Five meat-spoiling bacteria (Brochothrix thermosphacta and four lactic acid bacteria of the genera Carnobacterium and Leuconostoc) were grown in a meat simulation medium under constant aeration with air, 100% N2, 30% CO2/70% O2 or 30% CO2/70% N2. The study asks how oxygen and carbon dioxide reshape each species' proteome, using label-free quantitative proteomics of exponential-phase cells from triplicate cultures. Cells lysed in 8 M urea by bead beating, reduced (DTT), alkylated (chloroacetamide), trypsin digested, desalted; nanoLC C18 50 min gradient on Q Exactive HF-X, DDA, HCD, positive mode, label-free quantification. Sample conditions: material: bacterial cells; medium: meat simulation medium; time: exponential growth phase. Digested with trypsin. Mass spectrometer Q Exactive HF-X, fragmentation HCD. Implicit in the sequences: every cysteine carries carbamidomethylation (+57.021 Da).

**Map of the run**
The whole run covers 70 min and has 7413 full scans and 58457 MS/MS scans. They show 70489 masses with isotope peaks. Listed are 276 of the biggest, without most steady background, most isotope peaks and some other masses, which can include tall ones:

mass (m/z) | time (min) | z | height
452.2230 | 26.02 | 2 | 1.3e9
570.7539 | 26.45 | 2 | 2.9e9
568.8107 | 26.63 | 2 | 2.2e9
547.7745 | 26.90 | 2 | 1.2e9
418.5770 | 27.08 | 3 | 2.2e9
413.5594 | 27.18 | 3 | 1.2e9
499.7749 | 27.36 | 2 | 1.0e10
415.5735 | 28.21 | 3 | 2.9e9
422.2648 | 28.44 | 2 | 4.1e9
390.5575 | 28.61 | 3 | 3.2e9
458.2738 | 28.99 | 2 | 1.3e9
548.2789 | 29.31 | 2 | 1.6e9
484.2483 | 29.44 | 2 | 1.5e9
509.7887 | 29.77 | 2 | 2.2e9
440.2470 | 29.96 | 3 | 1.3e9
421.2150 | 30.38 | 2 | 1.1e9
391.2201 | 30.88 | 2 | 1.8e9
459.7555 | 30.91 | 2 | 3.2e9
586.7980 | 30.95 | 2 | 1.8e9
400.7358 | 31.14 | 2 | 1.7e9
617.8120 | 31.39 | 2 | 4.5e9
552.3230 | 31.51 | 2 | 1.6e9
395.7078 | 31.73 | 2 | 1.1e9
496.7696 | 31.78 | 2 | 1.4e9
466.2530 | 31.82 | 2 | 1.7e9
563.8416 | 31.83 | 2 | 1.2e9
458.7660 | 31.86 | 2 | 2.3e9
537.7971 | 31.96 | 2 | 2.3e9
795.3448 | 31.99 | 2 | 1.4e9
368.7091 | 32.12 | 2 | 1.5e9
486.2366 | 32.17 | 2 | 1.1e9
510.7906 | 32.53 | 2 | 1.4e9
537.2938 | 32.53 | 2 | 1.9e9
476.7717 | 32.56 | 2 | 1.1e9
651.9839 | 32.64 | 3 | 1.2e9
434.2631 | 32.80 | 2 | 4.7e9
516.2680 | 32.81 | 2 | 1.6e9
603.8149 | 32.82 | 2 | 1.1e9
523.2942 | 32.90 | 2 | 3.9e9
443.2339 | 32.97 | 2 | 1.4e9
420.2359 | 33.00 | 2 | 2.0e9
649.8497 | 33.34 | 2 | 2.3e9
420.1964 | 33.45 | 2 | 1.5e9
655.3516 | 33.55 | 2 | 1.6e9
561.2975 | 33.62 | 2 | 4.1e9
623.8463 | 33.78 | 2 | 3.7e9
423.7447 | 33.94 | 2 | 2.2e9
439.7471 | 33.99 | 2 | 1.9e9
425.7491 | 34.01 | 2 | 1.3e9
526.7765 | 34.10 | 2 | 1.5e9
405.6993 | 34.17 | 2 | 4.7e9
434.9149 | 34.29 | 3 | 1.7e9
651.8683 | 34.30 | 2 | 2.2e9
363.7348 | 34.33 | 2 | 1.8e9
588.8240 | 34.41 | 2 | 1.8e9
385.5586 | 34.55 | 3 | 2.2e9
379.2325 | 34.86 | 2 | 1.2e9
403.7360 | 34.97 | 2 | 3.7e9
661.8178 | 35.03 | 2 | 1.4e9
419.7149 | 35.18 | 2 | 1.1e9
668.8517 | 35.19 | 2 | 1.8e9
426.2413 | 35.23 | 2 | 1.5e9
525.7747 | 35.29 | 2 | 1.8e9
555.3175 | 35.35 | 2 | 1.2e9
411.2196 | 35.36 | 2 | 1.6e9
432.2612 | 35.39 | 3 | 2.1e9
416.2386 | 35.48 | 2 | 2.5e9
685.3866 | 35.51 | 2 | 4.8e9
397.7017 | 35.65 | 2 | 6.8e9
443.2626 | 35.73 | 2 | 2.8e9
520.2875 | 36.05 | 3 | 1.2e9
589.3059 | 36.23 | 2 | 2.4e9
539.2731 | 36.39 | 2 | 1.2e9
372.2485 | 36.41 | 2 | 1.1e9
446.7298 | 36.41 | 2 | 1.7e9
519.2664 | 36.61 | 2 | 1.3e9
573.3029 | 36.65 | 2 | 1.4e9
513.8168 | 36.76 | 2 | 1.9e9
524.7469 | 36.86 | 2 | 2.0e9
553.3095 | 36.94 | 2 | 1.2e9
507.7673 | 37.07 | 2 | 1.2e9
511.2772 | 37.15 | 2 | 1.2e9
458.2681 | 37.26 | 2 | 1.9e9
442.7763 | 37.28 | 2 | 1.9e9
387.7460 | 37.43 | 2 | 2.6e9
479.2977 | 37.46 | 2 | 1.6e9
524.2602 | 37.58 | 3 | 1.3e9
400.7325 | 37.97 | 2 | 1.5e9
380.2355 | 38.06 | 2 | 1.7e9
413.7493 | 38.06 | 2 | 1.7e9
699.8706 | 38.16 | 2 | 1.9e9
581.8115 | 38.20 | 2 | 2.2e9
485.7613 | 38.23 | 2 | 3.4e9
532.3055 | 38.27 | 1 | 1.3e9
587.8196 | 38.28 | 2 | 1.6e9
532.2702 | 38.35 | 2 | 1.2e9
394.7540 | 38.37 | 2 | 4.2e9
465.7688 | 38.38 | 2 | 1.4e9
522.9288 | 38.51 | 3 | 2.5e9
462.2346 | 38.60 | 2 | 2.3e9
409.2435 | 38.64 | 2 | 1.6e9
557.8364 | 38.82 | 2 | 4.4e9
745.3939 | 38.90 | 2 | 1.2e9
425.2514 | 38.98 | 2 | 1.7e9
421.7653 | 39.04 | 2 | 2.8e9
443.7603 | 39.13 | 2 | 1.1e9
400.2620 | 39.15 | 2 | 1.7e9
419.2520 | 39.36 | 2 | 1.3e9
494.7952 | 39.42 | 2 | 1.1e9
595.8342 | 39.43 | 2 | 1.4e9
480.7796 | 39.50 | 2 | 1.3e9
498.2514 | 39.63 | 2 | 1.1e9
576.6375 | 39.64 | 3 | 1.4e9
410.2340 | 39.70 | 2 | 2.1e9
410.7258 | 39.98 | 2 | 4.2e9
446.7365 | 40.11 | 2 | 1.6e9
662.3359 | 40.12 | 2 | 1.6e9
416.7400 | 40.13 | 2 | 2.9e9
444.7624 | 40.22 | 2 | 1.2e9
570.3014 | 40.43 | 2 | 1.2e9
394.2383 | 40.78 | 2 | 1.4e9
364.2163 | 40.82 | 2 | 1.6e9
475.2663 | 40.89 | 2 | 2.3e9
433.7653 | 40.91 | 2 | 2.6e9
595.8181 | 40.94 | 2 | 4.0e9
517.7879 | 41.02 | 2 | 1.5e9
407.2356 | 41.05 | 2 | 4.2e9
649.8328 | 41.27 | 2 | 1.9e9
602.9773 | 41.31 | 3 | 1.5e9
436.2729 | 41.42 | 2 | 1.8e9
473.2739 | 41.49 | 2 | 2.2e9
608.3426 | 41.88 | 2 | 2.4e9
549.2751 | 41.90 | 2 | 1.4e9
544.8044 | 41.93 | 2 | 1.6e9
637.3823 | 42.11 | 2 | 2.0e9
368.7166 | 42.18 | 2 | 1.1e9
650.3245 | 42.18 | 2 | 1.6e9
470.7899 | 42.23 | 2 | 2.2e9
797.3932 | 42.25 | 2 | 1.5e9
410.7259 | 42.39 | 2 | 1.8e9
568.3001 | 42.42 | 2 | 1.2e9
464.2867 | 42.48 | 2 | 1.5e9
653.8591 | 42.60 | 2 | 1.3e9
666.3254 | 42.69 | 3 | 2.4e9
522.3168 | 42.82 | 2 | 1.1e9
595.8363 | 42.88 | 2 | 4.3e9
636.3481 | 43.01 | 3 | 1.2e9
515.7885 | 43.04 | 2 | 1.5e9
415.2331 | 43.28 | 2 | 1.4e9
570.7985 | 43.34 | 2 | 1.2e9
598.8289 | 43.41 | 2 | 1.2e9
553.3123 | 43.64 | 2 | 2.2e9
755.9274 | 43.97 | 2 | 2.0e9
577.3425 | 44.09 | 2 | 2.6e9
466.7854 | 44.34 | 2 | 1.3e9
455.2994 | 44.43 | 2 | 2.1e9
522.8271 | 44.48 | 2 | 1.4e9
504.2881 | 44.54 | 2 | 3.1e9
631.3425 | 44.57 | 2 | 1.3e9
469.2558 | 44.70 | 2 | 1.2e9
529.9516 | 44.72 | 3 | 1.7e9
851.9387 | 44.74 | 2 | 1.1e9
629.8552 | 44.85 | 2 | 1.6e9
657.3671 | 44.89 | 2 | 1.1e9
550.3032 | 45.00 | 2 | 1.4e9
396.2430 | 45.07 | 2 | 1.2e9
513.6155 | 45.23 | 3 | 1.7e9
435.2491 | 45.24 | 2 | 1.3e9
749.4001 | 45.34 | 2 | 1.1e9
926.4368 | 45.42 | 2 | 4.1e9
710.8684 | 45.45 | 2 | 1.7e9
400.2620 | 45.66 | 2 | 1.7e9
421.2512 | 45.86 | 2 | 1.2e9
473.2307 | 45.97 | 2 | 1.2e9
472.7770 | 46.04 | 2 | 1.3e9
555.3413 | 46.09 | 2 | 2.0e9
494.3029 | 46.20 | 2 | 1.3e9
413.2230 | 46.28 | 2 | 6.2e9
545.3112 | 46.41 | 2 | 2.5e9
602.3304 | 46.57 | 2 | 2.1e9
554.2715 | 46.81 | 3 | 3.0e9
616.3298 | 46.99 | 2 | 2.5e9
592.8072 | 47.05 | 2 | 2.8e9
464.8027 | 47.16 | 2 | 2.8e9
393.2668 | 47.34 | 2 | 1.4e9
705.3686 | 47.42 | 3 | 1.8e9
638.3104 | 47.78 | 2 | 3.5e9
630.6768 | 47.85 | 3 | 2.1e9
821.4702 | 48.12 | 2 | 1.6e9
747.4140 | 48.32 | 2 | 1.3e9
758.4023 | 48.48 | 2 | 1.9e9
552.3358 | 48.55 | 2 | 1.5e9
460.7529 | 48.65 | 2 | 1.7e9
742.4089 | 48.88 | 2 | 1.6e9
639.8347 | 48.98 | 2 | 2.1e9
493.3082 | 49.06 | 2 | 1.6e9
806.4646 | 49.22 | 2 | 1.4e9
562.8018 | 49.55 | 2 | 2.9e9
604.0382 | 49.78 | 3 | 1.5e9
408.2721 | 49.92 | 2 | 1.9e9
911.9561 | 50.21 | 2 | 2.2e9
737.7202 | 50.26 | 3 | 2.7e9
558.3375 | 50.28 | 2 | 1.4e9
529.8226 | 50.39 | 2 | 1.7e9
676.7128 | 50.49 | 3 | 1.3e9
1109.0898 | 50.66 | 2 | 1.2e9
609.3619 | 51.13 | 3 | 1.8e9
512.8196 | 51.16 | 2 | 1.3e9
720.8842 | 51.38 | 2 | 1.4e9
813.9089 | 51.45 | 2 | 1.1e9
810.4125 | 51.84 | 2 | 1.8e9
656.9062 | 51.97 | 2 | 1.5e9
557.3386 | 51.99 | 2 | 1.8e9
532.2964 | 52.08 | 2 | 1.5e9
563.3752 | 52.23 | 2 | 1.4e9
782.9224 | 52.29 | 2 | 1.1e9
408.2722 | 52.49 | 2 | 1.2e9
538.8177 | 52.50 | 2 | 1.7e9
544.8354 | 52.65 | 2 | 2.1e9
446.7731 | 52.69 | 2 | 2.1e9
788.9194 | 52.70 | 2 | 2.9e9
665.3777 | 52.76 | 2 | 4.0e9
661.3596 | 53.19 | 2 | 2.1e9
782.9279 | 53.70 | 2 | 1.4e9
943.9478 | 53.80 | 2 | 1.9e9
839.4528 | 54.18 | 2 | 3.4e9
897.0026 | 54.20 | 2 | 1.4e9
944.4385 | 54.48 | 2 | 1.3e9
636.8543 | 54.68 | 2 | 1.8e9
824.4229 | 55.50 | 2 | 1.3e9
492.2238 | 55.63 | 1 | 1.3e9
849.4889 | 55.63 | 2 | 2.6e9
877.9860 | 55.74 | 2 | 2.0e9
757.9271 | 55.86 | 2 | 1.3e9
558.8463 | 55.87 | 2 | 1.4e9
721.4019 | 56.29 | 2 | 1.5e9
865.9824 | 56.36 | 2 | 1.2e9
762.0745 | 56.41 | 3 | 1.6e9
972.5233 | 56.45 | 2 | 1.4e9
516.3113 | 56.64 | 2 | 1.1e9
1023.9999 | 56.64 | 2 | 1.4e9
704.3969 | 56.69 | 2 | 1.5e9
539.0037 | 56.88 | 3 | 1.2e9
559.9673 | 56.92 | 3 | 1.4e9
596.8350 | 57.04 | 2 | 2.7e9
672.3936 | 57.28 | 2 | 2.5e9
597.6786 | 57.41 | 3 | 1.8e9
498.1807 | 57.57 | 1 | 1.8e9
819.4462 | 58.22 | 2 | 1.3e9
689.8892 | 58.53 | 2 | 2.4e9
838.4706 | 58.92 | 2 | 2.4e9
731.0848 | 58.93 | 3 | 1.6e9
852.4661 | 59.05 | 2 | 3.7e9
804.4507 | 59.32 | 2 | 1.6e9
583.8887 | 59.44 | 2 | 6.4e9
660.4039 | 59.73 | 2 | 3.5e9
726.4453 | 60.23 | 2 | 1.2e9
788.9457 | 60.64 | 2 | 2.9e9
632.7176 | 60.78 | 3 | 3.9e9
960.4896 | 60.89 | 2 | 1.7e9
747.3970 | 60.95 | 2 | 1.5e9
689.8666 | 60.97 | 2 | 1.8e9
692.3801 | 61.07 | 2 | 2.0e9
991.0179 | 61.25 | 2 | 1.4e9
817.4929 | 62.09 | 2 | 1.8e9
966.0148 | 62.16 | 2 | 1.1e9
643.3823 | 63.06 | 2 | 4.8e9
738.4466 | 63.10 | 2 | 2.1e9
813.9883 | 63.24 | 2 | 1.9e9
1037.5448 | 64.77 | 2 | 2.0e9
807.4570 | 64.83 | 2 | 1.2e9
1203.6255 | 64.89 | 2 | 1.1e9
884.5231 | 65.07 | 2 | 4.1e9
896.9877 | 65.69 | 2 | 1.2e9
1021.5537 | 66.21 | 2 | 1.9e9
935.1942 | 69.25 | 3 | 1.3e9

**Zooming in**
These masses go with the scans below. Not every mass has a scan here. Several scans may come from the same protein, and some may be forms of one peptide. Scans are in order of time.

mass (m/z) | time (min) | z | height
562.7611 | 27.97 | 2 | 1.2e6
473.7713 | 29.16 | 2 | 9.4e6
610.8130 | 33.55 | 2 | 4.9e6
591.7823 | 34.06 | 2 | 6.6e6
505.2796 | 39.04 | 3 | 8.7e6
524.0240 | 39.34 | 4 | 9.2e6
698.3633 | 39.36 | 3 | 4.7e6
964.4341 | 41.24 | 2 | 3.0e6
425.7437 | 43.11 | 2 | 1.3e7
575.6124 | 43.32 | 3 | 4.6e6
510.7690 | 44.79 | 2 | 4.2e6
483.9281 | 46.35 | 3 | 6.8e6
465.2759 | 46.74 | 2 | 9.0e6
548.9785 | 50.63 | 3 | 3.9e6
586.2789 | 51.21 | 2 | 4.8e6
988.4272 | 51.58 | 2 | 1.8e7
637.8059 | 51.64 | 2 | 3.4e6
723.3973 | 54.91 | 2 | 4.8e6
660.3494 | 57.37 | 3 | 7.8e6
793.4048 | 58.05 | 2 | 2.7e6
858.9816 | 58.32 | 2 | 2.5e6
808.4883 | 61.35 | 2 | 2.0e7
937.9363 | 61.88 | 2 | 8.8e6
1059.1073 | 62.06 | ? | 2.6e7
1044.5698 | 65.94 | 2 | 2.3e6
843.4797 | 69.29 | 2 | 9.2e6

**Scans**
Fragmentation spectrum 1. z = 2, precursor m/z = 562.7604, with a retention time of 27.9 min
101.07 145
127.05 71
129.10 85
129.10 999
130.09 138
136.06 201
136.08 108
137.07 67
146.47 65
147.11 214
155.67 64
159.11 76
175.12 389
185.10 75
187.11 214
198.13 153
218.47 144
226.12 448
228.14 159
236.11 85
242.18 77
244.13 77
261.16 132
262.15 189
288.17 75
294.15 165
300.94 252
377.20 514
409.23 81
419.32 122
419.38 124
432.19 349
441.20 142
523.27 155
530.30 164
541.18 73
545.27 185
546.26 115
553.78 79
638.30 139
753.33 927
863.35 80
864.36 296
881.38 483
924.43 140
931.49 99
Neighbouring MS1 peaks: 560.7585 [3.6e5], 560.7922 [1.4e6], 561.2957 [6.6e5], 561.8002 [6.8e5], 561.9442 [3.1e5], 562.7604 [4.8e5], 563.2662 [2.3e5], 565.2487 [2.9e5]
Fragment assignments:
  101.07 imm. Q
  127.05 b2-H2O+
  159.11 int SV-CO
  175.12 y1+
  187.11 int SV
  226.12 b3-H2O+
  228.14 int VQ
  244.13 b3+
  262.15 y2+
  409.23 y3+
  432.19 y7-H2O++
  441.20 y7++
  523.27 y4+
  638.30 y5+
  753.33 y6+
  863.35 b8+
  864.36 y7-NH3+
  881.38 y7+
Putative peptide: GSVQN[+0.9840]DNFSR, probability 0.99
From: DNA polymerase III PolC-type (polC, A0A1D2JQL0)

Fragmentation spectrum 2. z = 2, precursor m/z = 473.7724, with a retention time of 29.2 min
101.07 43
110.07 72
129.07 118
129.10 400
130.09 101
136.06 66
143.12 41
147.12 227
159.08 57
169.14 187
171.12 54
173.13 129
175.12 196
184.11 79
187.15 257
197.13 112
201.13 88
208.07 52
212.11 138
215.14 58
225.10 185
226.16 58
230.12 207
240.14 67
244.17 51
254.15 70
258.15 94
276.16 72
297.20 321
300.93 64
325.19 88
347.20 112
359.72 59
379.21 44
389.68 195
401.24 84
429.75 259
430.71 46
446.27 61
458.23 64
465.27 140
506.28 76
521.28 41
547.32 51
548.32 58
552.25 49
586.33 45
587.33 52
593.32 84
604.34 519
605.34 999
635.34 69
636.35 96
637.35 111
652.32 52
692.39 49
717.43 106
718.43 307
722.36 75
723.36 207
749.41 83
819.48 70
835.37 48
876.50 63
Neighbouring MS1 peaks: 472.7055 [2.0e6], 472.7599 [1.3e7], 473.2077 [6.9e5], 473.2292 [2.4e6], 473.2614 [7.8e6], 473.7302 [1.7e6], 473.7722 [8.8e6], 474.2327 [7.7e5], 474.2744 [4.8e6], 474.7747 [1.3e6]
Fragment assignments:
  101.07 a2+
  129.07 b2+
  129.10 y1-H2O+
  130.09 y1-NH3+
  147.12 y1+
  212.11 b3-H2O+
  230.12 b3+
  258.15 y2-H2O+
  276.16 y2+
  325.19 b4-H2O+
  347.20 y3+
  446.27 y4+
  547.32 y5+
  586.33 y6-H2O+
  604.34 y6+
  717.43 y7+
Putative peptide: AGTIGTVAEK, probability 0.99
From: DNA polymerase III PolC-type (polC, A0A1D2JQL0)

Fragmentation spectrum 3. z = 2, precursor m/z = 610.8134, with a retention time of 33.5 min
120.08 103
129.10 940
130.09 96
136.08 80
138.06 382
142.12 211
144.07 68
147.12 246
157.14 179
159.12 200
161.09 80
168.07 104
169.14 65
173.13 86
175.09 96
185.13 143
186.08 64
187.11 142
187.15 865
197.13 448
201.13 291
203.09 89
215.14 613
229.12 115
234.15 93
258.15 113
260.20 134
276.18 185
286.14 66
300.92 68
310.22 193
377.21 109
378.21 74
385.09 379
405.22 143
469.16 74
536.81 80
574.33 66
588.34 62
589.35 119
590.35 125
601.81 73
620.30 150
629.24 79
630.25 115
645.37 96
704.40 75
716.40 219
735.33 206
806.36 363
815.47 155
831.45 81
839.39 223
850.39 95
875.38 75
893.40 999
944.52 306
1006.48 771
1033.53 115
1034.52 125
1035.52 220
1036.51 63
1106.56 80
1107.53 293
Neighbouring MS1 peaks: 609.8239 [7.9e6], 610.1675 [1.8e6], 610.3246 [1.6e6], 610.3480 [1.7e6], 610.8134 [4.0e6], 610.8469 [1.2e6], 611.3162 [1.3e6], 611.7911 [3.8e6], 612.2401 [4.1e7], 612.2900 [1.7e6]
Fragment assignments:
  129.10 y1-H2O+
  130.09 y1-NH3+
  147.12 y1+
  173.13 int LS-CO
  187.15 a2+
  197.13 b2-H2O+
  201.13 int LS
  215.14 b2+
  258.15 y2-H2O+
  310.22 b3-H2O+
  377.21 y3+
  601.81 parent-H2O++
  620.30 y5+
  735.33 y6+
  806.36 y7+
  893.40 y8+
  1006.48 y9+
  1107.53 y10+
Putative peptide: ITLSADNETEK, probability 0.99
From: DNA polymerase III PolC-type (polC, A0A1D2JQL0)
Probably co-isolated: FKEVAAAQDIK (2+, m/z 610.35): y2+ 260.20, b2+ 276.18, b3+ 405.22, y5+ 574.33, y6+ 645.37, y7+ 716.40, y8+ 815.47, y9+ 944.52

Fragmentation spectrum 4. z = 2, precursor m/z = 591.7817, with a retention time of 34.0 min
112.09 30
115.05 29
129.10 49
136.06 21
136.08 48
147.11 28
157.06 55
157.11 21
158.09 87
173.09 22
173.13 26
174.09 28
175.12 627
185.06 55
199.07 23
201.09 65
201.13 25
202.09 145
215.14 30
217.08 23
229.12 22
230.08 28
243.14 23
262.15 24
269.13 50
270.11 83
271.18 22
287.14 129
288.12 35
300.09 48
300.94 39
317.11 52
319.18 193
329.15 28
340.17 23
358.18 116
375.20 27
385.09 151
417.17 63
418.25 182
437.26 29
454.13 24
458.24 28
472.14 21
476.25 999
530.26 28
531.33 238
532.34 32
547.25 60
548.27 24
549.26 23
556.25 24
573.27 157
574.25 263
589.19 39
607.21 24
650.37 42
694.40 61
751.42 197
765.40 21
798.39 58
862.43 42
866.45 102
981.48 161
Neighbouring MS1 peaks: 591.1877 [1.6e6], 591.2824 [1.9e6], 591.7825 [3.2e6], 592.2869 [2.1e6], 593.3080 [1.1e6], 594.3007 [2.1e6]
Fragment assignments:
  112.09 imm. R-NH3
  136.08 imm. Y
  157.11 y1-H2O+
  158.09 y1-NH3+
  174.09 a2+
  175.12 y1+
  185.06 b2-NH3+
  202.09 b2+
  230.08 int ND
  262.15 y2+
  300.09 b3-NH3+
  317.11 b3+
  319.18 y3+
  418.25 y4+
  472.14 b5-NH3+
  531.33 y5+
  548.27 y10++
  694.40 y6+
  751.42 y7+
  866.45 y8+
  981.48 y9+
Putative peptide: SNDDGYIVGSR, probability 0.99
From: DNA polymerase III PolC-type (polC, A0A1D2JQL0)

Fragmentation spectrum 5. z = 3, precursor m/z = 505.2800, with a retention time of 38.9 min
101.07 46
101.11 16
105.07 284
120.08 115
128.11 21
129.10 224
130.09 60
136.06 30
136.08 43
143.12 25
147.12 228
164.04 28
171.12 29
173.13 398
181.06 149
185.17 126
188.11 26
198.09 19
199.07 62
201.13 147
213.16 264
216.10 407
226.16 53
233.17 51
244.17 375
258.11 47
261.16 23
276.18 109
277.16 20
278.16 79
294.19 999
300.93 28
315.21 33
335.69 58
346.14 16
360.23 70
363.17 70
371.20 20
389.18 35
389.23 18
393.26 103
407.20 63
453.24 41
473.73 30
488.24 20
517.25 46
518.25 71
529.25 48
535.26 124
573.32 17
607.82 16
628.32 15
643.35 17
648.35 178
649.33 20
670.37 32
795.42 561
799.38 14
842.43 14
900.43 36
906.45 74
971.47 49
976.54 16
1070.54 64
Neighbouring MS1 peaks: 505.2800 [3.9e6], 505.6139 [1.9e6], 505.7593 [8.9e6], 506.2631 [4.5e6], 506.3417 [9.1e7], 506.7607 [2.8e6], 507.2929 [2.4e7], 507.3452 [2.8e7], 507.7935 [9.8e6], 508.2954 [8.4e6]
Fragment assignments:
  130.09 y1-NH3+
  136.08 imm. Y
  147.12 y1+
  173.13 a2+
  201.13 b2+
  244.17 y2+
  607.82 y11++
  648.35 y12-H2O++
Putative peptide: TVVATGNVHYLDPK, probability 0.90
From: DNA polymerase III PolC-type (polC, A0A1D2JQL0)

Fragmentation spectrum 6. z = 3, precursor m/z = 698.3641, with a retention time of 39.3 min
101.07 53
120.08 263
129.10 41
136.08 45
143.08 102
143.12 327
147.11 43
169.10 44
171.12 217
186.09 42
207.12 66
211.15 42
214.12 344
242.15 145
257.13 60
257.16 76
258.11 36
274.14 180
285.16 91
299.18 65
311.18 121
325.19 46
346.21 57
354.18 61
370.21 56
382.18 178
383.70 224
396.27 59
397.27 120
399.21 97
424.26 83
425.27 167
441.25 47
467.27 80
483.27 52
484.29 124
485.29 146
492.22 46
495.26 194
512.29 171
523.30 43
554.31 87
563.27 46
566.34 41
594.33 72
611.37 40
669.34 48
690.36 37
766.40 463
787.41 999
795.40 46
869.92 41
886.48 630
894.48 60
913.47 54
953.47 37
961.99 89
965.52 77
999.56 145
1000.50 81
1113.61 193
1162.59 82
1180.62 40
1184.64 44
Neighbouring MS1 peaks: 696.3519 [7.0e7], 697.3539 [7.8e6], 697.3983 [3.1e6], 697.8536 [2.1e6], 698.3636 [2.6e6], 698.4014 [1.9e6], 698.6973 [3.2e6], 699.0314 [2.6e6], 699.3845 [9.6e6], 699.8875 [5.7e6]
Fragment assignments:
  101.07 imm. Q
  120.08 imm. F
  129.10 y1-H2O+
  143.12 a2+
  147.11 y1+
  171.12 b2+
  242.15 b3+
  257.16 y3-H2O+
  299.18 int VAQ
  346.21 y4+
  383.70 y8++
  483.27 y5+
  554.31 y6+
  563.27 int PDAHAA
  669.34 y7+
  690.36 b7-H2O+
  766.40 y8+
  795.40 b8+
  869.92 y17++
  894.48 b9+
  913.47 y9+
  953.47 y19-NH3++
  961.99 y19++
  965.52 b10+
  1000.50 y10+
  1162.59 b12-H2O+
  1180.62 b12+
Putative peptide: AVAITDHSVAQSFPDAHAAGK, probability 0.99
From: DNA polymerase III PolC-type (polC, A0A1D2JQL0)

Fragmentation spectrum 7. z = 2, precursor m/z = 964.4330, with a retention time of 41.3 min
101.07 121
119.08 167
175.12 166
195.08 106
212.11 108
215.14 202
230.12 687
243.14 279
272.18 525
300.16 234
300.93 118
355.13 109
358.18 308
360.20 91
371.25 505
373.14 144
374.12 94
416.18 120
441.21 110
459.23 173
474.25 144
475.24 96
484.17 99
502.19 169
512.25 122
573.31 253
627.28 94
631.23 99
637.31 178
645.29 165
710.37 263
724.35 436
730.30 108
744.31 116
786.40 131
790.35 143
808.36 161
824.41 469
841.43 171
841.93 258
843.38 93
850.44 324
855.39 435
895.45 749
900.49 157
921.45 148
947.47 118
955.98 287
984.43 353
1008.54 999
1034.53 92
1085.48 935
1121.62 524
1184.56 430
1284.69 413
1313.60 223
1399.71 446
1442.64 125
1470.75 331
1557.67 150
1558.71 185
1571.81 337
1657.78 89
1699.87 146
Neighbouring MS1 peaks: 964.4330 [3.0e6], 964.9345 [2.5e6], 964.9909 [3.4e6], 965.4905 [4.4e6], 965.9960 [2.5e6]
Fragment assignments:
  175.12 y1+
  215.14 a2+
  243.14 b2+
  300.16 b3+
  360.20 y3+
  373.14 int EGAD
  374.12 int DEE
  474.25 y4+
  637.31 y5+
  724.35 y6+
  744.31 b7+
  843.38 b8+
  855.39 y7+
  984.43 y8+
  1085.48 y9+
  1184.56 y10+
  1313.60 y11+
  1442.64 y12+
  1557.67 y13+
Putative peptide: IEGADEEVTEMSYNNAR, probability 0.99
From: DNA polymerase III PolC-type (polC, A0A1D2JQL0)
Probably co-isolated: TQQTADYILANHSDVPR (2+, m/z 964.99): b2+ 230.12, y2+ 272.18, b3+ 358.18, y3+ 371.25, b4+ 459.23, y5+ 573.31, b6+ 645.29, y6+ 710.37, b7+ 808.36, y7+ 824.41, y8+ 895.45, b8+ 921.45, y9+ 1008.54, b9+ 1034.53, y10+ 1121.62, y11+ 1284.69, y12+ 1399.71, y13+ 1470.75, y14+ 1571.81, y15+ 1699.87

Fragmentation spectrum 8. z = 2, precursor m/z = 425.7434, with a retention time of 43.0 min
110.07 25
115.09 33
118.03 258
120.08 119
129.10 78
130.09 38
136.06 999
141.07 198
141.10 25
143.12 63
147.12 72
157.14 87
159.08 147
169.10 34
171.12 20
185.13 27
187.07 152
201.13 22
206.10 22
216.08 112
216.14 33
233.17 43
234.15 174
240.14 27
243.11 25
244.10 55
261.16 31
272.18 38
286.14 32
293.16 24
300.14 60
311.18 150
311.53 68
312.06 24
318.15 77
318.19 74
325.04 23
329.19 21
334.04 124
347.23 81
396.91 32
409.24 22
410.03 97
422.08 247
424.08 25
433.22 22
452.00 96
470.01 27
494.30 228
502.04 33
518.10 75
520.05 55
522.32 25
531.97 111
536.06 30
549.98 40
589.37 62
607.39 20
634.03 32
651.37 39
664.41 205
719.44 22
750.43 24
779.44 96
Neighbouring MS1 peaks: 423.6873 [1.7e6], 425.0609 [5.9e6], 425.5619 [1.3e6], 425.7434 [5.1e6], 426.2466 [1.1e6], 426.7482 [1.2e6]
Fragment assignments:
  120.08 imm. F
  129.10 y1-H2O+
  130.09 y1-NH3+
  147.12 y1+
  159.08 a2+
  187.07 b2+
  216.14 y2-H2O+
  234.15 y2+
  244.10 b3+
  286.14 int DGI
  318.19 int GIF
  347.23 y3+
  433.22 int DGIF
  494.30 y4+
  607.39 y5+
  664.41 y6+
  779.44 y7+
Putative peptide: ADGIFLSK, probability 0.99
From: DNA polymerase III PolC-type (polC, A0A1D2JQL0)

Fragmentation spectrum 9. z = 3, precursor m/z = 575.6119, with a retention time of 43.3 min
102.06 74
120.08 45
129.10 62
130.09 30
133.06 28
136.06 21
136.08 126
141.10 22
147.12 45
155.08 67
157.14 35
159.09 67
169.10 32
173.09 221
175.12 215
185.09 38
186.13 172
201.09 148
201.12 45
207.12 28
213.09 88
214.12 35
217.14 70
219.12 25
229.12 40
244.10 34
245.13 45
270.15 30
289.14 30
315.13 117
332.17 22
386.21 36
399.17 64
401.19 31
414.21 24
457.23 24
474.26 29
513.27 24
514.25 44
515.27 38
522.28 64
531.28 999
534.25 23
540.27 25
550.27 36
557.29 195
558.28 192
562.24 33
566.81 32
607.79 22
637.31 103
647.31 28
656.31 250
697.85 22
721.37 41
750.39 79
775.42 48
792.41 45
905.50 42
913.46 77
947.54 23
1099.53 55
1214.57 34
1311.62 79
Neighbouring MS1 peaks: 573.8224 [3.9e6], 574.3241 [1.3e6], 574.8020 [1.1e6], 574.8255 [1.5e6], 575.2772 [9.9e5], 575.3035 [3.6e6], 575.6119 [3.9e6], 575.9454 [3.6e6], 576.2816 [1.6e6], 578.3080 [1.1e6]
Fragment assignments:
  102.06 imm. E
  129.10 y1-H2O+
  130.09 y1-NH3+
  136.08 imm. Y
  147.12 y1+
  159.09 imm. W
  173.09 a2+
  201.09 b2+
  315.13 b3+
  386.21 a4+
  399.17 int PDW
  414.21 b4+
  457.23 y7++
  522.28 y4+
  550.27 y8++
  562.24 int PDWY
  607.79 y9++
  637.31 y5+
  647.31 y10-H2O++
  656.31 y10++
  750.39 y6+
  913.46 y7+
  1099.53 y8+
  1214.57 y9+
  1311.62 y10+
Putative peptide: AENVPDWYIDSCKK, probability 0.99
From: DNA polymerase III PolC-type (polC, A0A1D2JQL0)

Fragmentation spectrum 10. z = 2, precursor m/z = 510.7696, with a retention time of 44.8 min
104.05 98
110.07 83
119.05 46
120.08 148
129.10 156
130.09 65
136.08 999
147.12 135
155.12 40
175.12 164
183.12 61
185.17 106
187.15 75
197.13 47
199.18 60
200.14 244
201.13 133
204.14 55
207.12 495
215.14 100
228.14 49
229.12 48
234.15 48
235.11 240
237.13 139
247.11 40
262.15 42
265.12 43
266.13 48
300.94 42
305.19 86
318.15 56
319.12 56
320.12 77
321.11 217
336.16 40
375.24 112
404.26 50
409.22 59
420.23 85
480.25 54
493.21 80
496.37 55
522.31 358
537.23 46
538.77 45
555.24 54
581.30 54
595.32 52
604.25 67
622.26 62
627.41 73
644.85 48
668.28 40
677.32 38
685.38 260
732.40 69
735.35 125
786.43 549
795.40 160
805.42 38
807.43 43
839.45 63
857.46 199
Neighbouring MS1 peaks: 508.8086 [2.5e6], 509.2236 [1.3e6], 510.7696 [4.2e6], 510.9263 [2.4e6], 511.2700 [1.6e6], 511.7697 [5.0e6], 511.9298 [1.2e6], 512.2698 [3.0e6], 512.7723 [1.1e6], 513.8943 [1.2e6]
Fragment assignments:
  120.08 imm. F
  136.08 imm. Y
  175.12 y1+
  183.12 int TV-H2O
  201.13 int TV
  207.12 a2+
  235.11 b2+
  237.13 int TY-CO
  247.11 int TY-H2O
  265.12 int TY
  318.15 b3-H2O+
  336.16 b3+
  375.24 y3+
  420.23 y7-H2O++
  522.31 y4+
  685.38 y5+
  786.43 y6+
  839.45 y7-H2O+
  857.46 y7+
Putative peptide: YATYFTVR, probability 0.99
From: DNA polymerase III PolC-type (polC, A0A1D2JQL0)

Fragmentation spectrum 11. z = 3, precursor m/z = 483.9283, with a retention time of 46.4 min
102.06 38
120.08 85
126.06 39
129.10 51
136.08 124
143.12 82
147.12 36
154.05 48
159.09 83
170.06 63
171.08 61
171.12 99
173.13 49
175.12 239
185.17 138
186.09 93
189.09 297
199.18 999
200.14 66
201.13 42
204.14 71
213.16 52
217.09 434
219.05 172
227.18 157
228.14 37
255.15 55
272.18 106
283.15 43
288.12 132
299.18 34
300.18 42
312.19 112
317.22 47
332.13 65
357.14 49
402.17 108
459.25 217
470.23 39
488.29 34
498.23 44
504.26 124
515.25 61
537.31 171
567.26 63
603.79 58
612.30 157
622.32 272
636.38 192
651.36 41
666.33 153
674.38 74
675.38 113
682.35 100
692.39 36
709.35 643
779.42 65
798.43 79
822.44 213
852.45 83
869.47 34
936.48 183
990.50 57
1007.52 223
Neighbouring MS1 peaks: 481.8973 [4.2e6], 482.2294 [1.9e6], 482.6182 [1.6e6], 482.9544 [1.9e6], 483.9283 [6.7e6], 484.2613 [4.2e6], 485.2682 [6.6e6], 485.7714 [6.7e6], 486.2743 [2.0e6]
Fragment assignments:
  102.06 imm. E
  120.08 imm. F
  136.08 imm. Y
  173.13 int IS-CO
  175.12 y1+
  186.09 int AN
  189.09 int SE-CO
  199.18 a2+
  200.14 int NL-CO
  201.13 int IS
  217.09 int SE
  227.18 b2+
  228.14 int NL
  288.12 int SEA
  299.18 int ANL
  312.19 y2+
  402.17 int SEAN
  459.25 y3+
  504.26 y8++
  603.79 y10-NH3++
  612.30 y10++
  622.32 y4+
  709.35 y5+
  822.44 y6+
  936.48 y7+
  990.50 y8-NH3+
  1007.52 y8+
Putative peptide: LISEANLSYFHR, probability 0.99
From: DNA polymerase III PolC-type (polC, A0A1D2JQL0)

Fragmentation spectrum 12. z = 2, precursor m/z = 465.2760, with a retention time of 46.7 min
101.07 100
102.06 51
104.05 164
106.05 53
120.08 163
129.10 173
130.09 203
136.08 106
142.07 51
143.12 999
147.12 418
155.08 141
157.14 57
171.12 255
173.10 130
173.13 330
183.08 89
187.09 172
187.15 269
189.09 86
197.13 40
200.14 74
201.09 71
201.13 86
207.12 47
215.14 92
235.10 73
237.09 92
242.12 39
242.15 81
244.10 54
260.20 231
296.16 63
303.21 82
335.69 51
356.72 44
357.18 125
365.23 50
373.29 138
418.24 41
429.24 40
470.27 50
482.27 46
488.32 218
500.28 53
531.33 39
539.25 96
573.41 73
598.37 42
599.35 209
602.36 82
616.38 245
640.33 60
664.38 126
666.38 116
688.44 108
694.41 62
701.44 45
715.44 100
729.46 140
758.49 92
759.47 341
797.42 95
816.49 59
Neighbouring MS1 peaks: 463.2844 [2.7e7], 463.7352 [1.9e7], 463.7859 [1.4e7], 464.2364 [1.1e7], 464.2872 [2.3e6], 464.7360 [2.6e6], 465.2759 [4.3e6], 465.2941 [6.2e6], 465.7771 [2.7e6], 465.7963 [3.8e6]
Fragment assignments:
  101.07 imm. Q
  102.06 a1+
  129.10 y1-H2O+
  130.09 y1-NH3+
  147.12 y1+
  173.10 a2+
  183.08 b2-H2O+
  201.09 b2+
  260.20 y2+
  296.16 b3-H2O+
  356.72 y6-NH3++
  357.18 int LQD
  365.23 y6++
  373.29 y3+
  470.27 int LQDI
  488.32 y4+
  539.25 b5-H2O+
  598.37 y5-H2O+
  599.35 y5-NH3+
  616.38 y5+
  729.46 y6+
Putative peptide: EALQDIIK, probability 0.99
From: DNA polymerase III PolC-type (polC, A0A1D2JQL0)

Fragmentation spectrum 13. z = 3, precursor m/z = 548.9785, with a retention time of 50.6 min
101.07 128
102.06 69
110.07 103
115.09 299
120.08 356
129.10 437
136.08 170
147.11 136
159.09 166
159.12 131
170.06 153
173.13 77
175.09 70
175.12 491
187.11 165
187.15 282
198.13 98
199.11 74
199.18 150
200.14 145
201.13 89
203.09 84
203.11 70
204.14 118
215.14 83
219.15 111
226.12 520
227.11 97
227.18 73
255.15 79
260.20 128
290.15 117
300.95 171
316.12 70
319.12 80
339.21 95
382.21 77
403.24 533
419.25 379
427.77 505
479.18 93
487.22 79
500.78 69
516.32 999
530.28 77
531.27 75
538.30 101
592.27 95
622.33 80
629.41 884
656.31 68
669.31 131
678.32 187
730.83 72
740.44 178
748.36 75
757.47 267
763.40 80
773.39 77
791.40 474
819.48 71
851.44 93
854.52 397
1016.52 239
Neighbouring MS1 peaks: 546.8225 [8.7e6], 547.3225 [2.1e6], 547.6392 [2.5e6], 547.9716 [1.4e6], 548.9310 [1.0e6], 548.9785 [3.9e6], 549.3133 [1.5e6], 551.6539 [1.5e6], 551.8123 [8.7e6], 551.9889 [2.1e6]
Fragment assignments:
  101.07 imm. Q
  102.06 imm. E
  136.08 imm. Y
  175.12 y1+
  198.13 int PQ-CO
  199.18 int II-CO
  200.14 b2+
  226.12 int PQ
  227.18 int II
  290.15 y2+
  316.12 int GEE
  339.21 int LPQ
  403.24 y3+
  419.25 y7-NH3++
  427.77 y7++
  479.18 int YGEE
  516.32 y4+
  629.41 y5+
  678.32 b6+
  740.44 y6-NH3+
  757.47 y6+
  773.39 b7-H2O+
  791.40 b7+
  854.52 y7+
  1016.52 b9+
Putative peptide: AKYGEELPQIIIDR, probability 0.99
From: DNA polymerase III PolC-type (polC, A0A1D2JQL0)

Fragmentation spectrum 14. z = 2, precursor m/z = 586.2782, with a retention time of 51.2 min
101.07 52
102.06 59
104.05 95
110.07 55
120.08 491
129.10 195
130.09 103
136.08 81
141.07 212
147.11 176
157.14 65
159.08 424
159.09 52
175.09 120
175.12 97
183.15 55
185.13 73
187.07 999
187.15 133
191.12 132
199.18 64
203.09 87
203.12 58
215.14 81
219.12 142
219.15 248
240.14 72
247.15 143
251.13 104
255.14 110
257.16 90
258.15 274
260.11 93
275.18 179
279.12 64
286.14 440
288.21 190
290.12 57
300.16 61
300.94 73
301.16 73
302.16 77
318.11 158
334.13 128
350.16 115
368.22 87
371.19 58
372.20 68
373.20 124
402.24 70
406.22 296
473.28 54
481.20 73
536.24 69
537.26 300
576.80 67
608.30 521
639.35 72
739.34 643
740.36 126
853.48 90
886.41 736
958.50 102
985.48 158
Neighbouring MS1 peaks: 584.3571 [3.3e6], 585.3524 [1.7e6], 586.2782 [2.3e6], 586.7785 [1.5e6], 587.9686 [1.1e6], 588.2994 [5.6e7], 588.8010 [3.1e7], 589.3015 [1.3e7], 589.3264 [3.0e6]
Fragment assignments:
  101.07 imm. Q
  102.06 imm. E
  104.05 imm. M
  120.08 imm. F
  129.10 y1-H2O+
  130.09 y1-NH3+
  147.11 y1+
  159.08 a2+
  187.07 b2+
  203.09 int MA
  219.15 int VF-CO
  247.15 int VF
  251.13 int FM-CO
  257.16 y2-H2O+
  258.15 a3+
  260.11 int MQ
  275.18 y2+
  279.12 int FM
  286.14 b3+
  334.13 int MAM
  350.16 int FMA
  406.22 y3+
  481.20 int FMAM
  537.26 y4+
  608.30 y5+
  739.34 y6+
  886.41 y7+
  985.48 y8+
Putative peptide: GEVFMAMMQK, probability 0.99
From: DNA polymerase III PolC-type (polC, A0A1D2JQL0)

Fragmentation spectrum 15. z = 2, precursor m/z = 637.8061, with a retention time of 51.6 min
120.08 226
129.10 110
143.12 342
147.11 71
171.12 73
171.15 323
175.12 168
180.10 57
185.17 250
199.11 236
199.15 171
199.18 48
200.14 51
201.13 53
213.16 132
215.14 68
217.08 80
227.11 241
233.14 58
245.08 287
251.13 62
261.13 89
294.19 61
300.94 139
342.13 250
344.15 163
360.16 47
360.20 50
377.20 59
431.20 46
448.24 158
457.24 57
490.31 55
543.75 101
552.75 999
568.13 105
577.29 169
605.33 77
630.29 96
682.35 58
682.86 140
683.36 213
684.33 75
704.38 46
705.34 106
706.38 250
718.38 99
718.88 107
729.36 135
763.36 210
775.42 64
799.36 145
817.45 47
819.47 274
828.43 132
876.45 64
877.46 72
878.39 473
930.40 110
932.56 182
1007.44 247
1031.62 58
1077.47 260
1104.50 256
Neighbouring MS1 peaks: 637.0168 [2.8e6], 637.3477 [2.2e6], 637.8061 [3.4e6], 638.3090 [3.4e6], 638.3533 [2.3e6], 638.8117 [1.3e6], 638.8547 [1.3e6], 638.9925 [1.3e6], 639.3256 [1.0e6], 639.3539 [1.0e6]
Fragment assignments:
  143.12 a2+
  171.12 b2+
  175.12 y1+
  342.13 int PED
  377.20 y3+
  448.24 y4+
  543.75 y9-H2O++
  552.75 y9++
  577.29 y5+
  763.36 y6+
  878.39 y7+
  1007.44 y8+
  1104.50 y9+
Putative peptide: GIPEDWEAAMR, probability 0.99
From: DNA polymerase III PolC-type (polC, A0A1D2JQL0)
Probably co-isolated: VVFMDSSTDFK (2+, m/z 638.31): y1+ 147.11, b2+ 199.15, y2+ 294.19, y6+ 684.33, y7+ 799.36, y8+ 930.40, y9+ 1077.47

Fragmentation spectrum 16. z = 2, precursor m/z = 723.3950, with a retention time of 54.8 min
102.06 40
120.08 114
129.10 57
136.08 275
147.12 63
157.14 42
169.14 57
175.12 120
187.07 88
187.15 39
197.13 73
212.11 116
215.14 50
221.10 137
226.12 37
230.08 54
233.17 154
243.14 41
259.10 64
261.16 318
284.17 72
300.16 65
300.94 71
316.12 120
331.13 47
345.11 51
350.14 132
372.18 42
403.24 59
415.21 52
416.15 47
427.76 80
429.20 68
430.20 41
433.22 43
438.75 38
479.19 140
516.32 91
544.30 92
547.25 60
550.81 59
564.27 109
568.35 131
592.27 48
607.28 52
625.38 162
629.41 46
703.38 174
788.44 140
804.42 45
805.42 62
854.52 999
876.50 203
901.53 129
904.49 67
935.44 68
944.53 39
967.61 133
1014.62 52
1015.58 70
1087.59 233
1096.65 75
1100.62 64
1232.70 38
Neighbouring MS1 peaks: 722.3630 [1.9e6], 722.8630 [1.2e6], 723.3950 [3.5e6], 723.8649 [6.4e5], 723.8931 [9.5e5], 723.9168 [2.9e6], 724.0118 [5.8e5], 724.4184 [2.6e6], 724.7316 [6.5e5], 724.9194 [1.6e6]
Compared with scan 13, the neutral mass is about 199.14 Da lighter. Shared peaks include that scan's y1+, y3+, y4+, y5+, y7+ and y7++. Shifted by that mass: that scan's b6+ to 479.19 (b4+ here), b7+ to 592.27 (b5+ here).
Fragment assignments:
  102.06 imm. E
  136.08 imm. Y
  175.12 y1+
  221.10 b2+
  316.12 int GEE
  350.14 b3+
  372.18 int EEL
  403.24 y3+
  427.76 y7++
  429.20 int GEEL
  479.19 b4+
  516.32 y4+
  564.27 a5+
  592.27 b5+
  629.41 y5+
  854.52 y7+
  967.61 y8+
  1096.65 y9+
Putative peptide: YGEELPQIIIDR, probability 0.99
From: DNA polymerase III PolC-type (polC, A0A1D2JQL0)

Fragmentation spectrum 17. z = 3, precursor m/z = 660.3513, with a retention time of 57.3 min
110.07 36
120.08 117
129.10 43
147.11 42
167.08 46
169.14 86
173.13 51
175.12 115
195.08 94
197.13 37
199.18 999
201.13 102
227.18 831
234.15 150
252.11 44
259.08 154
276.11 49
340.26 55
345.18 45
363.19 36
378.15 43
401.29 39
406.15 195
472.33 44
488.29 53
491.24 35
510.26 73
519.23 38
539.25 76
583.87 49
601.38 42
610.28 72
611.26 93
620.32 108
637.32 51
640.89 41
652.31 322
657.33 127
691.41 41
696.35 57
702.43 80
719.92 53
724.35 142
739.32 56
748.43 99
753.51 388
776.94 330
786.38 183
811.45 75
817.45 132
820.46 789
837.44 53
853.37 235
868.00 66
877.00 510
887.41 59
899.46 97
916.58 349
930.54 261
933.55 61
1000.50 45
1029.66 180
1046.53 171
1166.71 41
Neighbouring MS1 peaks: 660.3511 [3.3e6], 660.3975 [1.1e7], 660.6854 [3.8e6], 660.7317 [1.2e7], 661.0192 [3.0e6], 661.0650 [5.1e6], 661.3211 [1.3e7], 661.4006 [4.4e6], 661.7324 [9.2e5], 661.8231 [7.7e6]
Fragment assignments:
  110.07 imm. H
  175.12 y1+
  252.11 b2+
  488.29 y4+
  539.25 b5+
  601.38 y5+
  610.28 b6+
  702.43 y6+
  739.32 b7+
  817.45 y7+
  853.37 b8+
  930.54 y8+
Putative peptide: HNMGVAENPVLDTLELAR, probability 0.90
From: DNA polymerase III PolC-type (polC, A0A1D2JQL0)

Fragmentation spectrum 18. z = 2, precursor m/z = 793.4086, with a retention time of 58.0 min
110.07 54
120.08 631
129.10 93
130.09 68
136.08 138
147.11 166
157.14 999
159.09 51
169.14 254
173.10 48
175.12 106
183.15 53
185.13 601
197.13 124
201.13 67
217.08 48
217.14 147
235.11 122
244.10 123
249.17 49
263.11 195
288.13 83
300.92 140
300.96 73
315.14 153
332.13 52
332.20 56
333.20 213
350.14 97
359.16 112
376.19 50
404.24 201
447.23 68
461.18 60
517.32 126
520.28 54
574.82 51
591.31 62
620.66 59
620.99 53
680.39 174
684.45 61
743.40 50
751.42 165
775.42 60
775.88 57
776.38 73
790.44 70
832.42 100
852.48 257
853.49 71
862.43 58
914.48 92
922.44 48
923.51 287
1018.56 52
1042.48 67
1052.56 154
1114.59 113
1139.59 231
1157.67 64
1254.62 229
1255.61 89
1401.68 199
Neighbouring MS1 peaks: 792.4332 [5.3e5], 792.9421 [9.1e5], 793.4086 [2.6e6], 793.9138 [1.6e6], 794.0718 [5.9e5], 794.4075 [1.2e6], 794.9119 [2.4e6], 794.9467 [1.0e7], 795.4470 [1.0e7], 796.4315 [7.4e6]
Fragment assignments:
  120.08 imm. F
  129.10 y1-H2O+
  130.09 y1-NH3+
  136.08 imm. Y
  147.11 y1+
  157.14 a2+
  159.09 imm. W
  173.10 int AT
  185.13 b2+
  217.08 int SE
  235.11 int AY
  263.11 int FD
  288.13 int SEA
  332.13 int FDS-H2O
  332.20 b3+
  333.20 y2+
  350.14 int FDS
  376.19 int IFD
  404.24 y3+
  447.23 b4+
  517.32 y4+
  680.39 y5+
  751.42 y6+
  852.48 y7+
  923.51 y8+
  1052.56 y9+
  1139.59 y10+
  1254.62 y11+
  1401.68 y12+
Putative peptide: AIFDSEATAYLAWK, probability 0.99
From: DNA polymerase III PolC-type (polC, A0A1D2JQL0)

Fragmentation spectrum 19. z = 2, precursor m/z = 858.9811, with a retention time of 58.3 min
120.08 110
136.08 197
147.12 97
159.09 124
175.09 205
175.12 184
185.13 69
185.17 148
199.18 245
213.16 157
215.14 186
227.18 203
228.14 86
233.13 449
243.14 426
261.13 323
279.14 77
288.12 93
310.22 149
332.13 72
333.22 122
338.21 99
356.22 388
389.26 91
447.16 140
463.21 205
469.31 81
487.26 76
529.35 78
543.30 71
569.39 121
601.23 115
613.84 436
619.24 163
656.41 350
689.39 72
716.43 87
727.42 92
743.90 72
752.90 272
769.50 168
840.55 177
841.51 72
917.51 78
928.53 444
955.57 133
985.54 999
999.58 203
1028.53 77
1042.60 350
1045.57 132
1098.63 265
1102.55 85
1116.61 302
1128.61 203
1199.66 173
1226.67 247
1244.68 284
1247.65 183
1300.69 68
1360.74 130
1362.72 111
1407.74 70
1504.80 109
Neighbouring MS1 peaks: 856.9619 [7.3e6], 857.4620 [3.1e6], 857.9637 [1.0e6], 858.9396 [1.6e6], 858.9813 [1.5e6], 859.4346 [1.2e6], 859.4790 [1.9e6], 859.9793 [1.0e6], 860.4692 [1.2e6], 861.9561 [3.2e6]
Fragment assignments:
  147.12 y1+
  215.14 a2+
  243.14 b2+
  333.22 y3+
  338.21 b3-H2O+
  356.22 b3+
  469.31 b4+
  689.39 y6+
  917.51 y8+
  1045.57 y9+
  1116.61 y10+
  1247.65 y11+
  1360.74 y12+
Putative peptide: ELILMAQDINEISVK selected as M+1, probability 0.98
From: DNA polymerase III PolC-type (polC, A0A1D2JQL0)

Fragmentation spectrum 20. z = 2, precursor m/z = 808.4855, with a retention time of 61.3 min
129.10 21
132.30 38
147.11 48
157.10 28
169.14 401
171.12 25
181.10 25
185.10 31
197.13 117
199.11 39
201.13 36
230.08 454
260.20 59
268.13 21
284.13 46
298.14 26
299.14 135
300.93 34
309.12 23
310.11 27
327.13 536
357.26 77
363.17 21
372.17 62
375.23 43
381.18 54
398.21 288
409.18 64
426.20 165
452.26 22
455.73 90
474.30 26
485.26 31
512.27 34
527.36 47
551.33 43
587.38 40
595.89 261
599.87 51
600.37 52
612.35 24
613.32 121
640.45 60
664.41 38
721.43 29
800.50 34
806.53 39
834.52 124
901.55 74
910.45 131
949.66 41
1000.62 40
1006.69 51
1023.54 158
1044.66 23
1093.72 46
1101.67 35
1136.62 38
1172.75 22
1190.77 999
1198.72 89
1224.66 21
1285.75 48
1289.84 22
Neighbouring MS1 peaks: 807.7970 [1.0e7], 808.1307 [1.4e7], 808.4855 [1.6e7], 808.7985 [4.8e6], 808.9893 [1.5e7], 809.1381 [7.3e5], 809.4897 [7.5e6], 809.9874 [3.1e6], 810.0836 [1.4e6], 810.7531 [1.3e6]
Fragment assignments:
  129.10 y1-H2O+
  147.11 y1+
  157.10 int PS-CO
  169.14 int PV-CO
  171.12 int LG
  185.10 int PS
  197.13 int PV
  230.08 b2+
  260.20 y2+
  299.14 a3+
  309.12 b3-H2O+
  310.11 b3-NH3+
  327.13 b3+
  357.26 y3+
  398.21 a4+
  409.18 b4-NH3+
  426.20 b4+
  452.26 int PSGPL
  527.36 y5+
  551.33 int PSGPLV
  595.89 y12++
  640.45 y6+
  949.66 y9+
  1006.69 y10+
  1093.72 y11+
  1172.75 y12-H2O+
  1190.77 y12+
  1289.84 y13+
Putative peptide: DNPVPSGPLVLGLPIK, probability 0.99
From: DNA polymerase III PolC-type (polC, A0A1D2JQL0)

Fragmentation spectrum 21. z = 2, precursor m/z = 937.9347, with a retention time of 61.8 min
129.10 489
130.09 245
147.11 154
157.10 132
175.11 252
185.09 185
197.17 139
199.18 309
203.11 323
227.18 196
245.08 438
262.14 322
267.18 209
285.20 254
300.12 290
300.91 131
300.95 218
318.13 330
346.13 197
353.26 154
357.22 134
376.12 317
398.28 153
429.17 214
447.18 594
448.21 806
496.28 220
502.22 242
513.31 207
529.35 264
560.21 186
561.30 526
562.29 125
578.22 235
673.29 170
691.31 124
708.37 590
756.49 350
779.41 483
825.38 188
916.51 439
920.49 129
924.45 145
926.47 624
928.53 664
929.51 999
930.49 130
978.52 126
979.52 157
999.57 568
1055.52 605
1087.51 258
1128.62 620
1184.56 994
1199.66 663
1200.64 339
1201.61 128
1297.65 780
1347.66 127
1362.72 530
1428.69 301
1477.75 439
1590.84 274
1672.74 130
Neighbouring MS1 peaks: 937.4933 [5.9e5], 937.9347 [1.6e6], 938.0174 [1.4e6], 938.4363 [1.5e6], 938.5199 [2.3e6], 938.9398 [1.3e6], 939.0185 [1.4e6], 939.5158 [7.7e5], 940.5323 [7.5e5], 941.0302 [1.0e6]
Fragment assignments:
  129.10 y1-H2O+
  130.09 y1-NH3+
  147.11 y1+
  175.11 a2+
  185.09 b2-H2O+
  203.11 b2+
  245.08 int DE
  262.14 y2+
  300.12 b3-H2O+
  318.13 b3+
  346.13 int TDE
  376.12 int DEM
  429.17 b4-H2O+
  447.18 b4+
  448.21 y4+
  560.21 b5-H2O+
  561.30 y5+
  578.22 b5+
  673.29 b6-H2O+
  691.31 b6+
  708.37 y6+
  779.41 y7+
  926.47 y8+
  1055.52 y9+
  1184.56 y10+
  1297.65 y11+
  1428.69 y12+
Putative peptide: TTDEMLEEFAFLGEDK, probability 0.99
From: DNA polymerase III PolC-type (polC, A0A1D2JQL0)

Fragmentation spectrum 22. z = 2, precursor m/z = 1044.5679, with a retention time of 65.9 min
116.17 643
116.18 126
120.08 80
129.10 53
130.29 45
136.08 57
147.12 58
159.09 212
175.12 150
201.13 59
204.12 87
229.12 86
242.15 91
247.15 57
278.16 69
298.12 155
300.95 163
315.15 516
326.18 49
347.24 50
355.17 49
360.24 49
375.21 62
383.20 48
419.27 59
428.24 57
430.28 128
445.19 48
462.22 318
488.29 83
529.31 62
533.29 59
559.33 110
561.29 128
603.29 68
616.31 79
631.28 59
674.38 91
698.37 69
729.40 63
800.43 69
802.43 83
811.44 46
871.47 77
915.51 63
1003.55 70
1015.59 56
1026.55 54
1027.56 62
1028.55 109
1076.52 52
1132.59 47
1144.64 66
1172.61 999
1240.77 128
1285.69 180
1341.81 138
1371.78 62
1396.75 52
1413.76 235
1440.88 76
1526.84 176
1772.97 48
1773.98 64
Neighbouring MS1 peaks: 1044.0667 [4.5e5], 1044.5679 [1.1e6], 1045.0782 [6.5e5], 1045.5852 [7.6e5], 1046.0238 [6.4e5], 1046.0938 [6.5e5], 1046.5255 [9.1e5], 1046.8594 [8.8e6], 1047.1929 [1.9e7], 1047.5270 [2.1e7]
Fragment assignments:
  120.08 imm. F
  136.08 imm. Y
  159.09 imm. W
  175.12 y1+
  242.15 int IQ
  247.15 int FV
  298.12 b2-NH3+
  315.15 b2+
  360.24 int FVI
  375.21 int QFV
  445.19 b3-NH3+
  462.22 b3+
  488.29 int QFVI
  533.29 a4+
  561.29 b4+
  674.38 b5+
  698.37 y12-H2O++
  802.43 b6+
  811.44 y7+
  915.51 b7+
  1172.61 y10+
  1285.69 y11+
  1371.78 b11-H2O+
  1413.76 y12+
  1526.84 y13+
  1772.97 y15+
  1773.98 y15+ M+1
Putative peptide: WQFVIQIPTYLTGTTYR selected as M+1, probability 0.99
From: DNA polymerase III PolC-type (polC, A0A1D2JQL0)

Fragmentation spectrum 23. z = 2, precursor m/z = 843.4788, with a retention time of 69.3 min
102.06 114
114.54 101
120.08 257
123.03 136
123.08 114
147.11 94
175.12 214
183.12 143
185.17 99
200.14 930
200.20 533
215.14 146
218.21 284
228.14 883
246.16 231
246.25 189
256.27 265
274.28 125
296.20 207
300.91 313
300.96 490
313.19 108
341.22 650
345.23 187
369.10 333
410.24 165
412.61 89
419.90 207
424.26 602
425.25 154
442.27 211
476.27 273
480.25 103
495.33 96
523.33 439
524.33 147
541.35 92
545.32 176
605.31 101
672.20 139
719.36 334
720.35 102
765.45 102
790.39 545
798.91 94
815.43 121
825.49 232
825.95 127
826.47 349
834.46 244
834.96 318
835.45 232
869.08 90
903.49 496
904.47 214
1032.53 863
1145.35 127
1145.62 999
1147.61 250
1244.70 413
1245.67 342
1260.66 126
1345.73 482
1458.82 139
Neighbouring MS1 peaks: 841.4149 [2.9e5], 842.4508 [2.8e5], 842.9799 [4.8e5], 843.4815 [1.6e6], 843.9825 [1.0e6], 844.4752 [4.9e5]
Fragment assignments:
  102.06 imm. E
  175.12 y1+
  200.14 a2+
  215.14 int LT
  228.14 b2+
  246.16 y2+
  341.22 b3+
  345.23 y3+
  424.26 b4-H2O+
  442.27 b4+
  476.27 y4+
  523.33 b5-H2O+
  541.35 b5+
  605.31 y5+
  719.36 y6+
  790.39 y7+
  834.96 parent-NH3++
  903.49 y8+
  1032.53 y9+
  1145.62 y10+
  1345.73 y12+
  1458.82 y13+
Putative peptide: NLLTVLELANEMVAR, probability 0.99
From: DNA polymerase III PolC-type (polC, A0A1D2JQL0)

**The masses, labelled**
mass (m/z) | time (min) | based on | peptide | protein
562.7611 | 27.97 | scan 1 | GSVQN[+0.9840]DNFSR | polC
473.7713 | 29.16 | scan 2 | AGTIGTVAEK | polC
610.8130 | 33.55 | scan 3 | ITLSADNETEK | polC
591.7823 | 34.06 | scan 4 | SNDDGYIVGSR | polC
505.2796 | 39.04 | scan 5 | TVVATGNVHYLDPK | polC
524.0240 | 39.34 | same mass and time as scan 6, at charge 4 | AVAITDHSVAQSFPDAHAAGK | polC
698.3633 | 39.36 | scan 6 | AVAITDHSVAQSFPDAHAAGK | polC
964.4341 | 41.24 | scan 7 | IEGADEEVTEMSYNNAR | polC
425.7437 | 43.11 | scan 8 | ADGIFLSK | polC
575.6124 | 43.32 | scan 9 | AENVPDWYIDSCKK | polC
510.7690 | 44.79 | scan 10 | YATYFTVR | polC
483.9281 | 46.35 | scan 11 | LISEANLSYFHR | polC
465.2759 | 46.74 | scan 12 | EALQDIIK | polC
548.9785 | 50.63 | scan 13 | AKYGEELPQIIIDR | polC
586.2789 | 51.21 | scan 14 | GEVFMAMMQK | polC
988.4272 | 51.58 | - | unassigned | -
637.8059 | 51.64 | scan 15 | GIPEDWEAAMR | polC
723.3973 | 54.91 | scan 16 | YGEELPQIIIDR | polC
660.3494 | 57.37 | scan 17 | HNMGVAENPVLDTLELAR | polC
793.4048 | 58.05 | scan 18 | AIFDSEATAYLAWK | polC
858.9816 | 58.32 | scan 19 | ELILMAQDINEISVK selected as M+1 | polC
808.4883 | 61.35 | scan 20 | DNPVPSGPLVLGLPIK | polC
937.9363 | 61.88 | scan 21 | TTDEMLEEFAFLGEDK | polC
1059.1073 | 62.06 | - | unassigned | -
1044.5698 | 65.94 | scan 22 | WQFVIQIPTYLTGTTYR selected as M+1 | polC
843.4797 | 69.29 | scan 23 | NLLTVLELANEMVAR | polC

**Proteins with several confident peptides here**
- Scans 1, 2, 3, 4, 5, 6, 7, 8, 9, 10, 11, 12, 13, 14, 15, 16, 17, 18, 19, 20, 21, 22 and 23: 23 peptides of DNA polymerase III PolC-type (polC, A0A1D2JQL0). These scans cover residues 46-62, 128-138, 209-224, 302-326, 368-388, 523-540, 568-581, 632-643, 668-677, 713-720, 732-745, 775-790, 821-851, 878-888, 997-1006, 1237-1261, 1293-1300, 1336-1350 and 1397-1404 of its 1439 residues.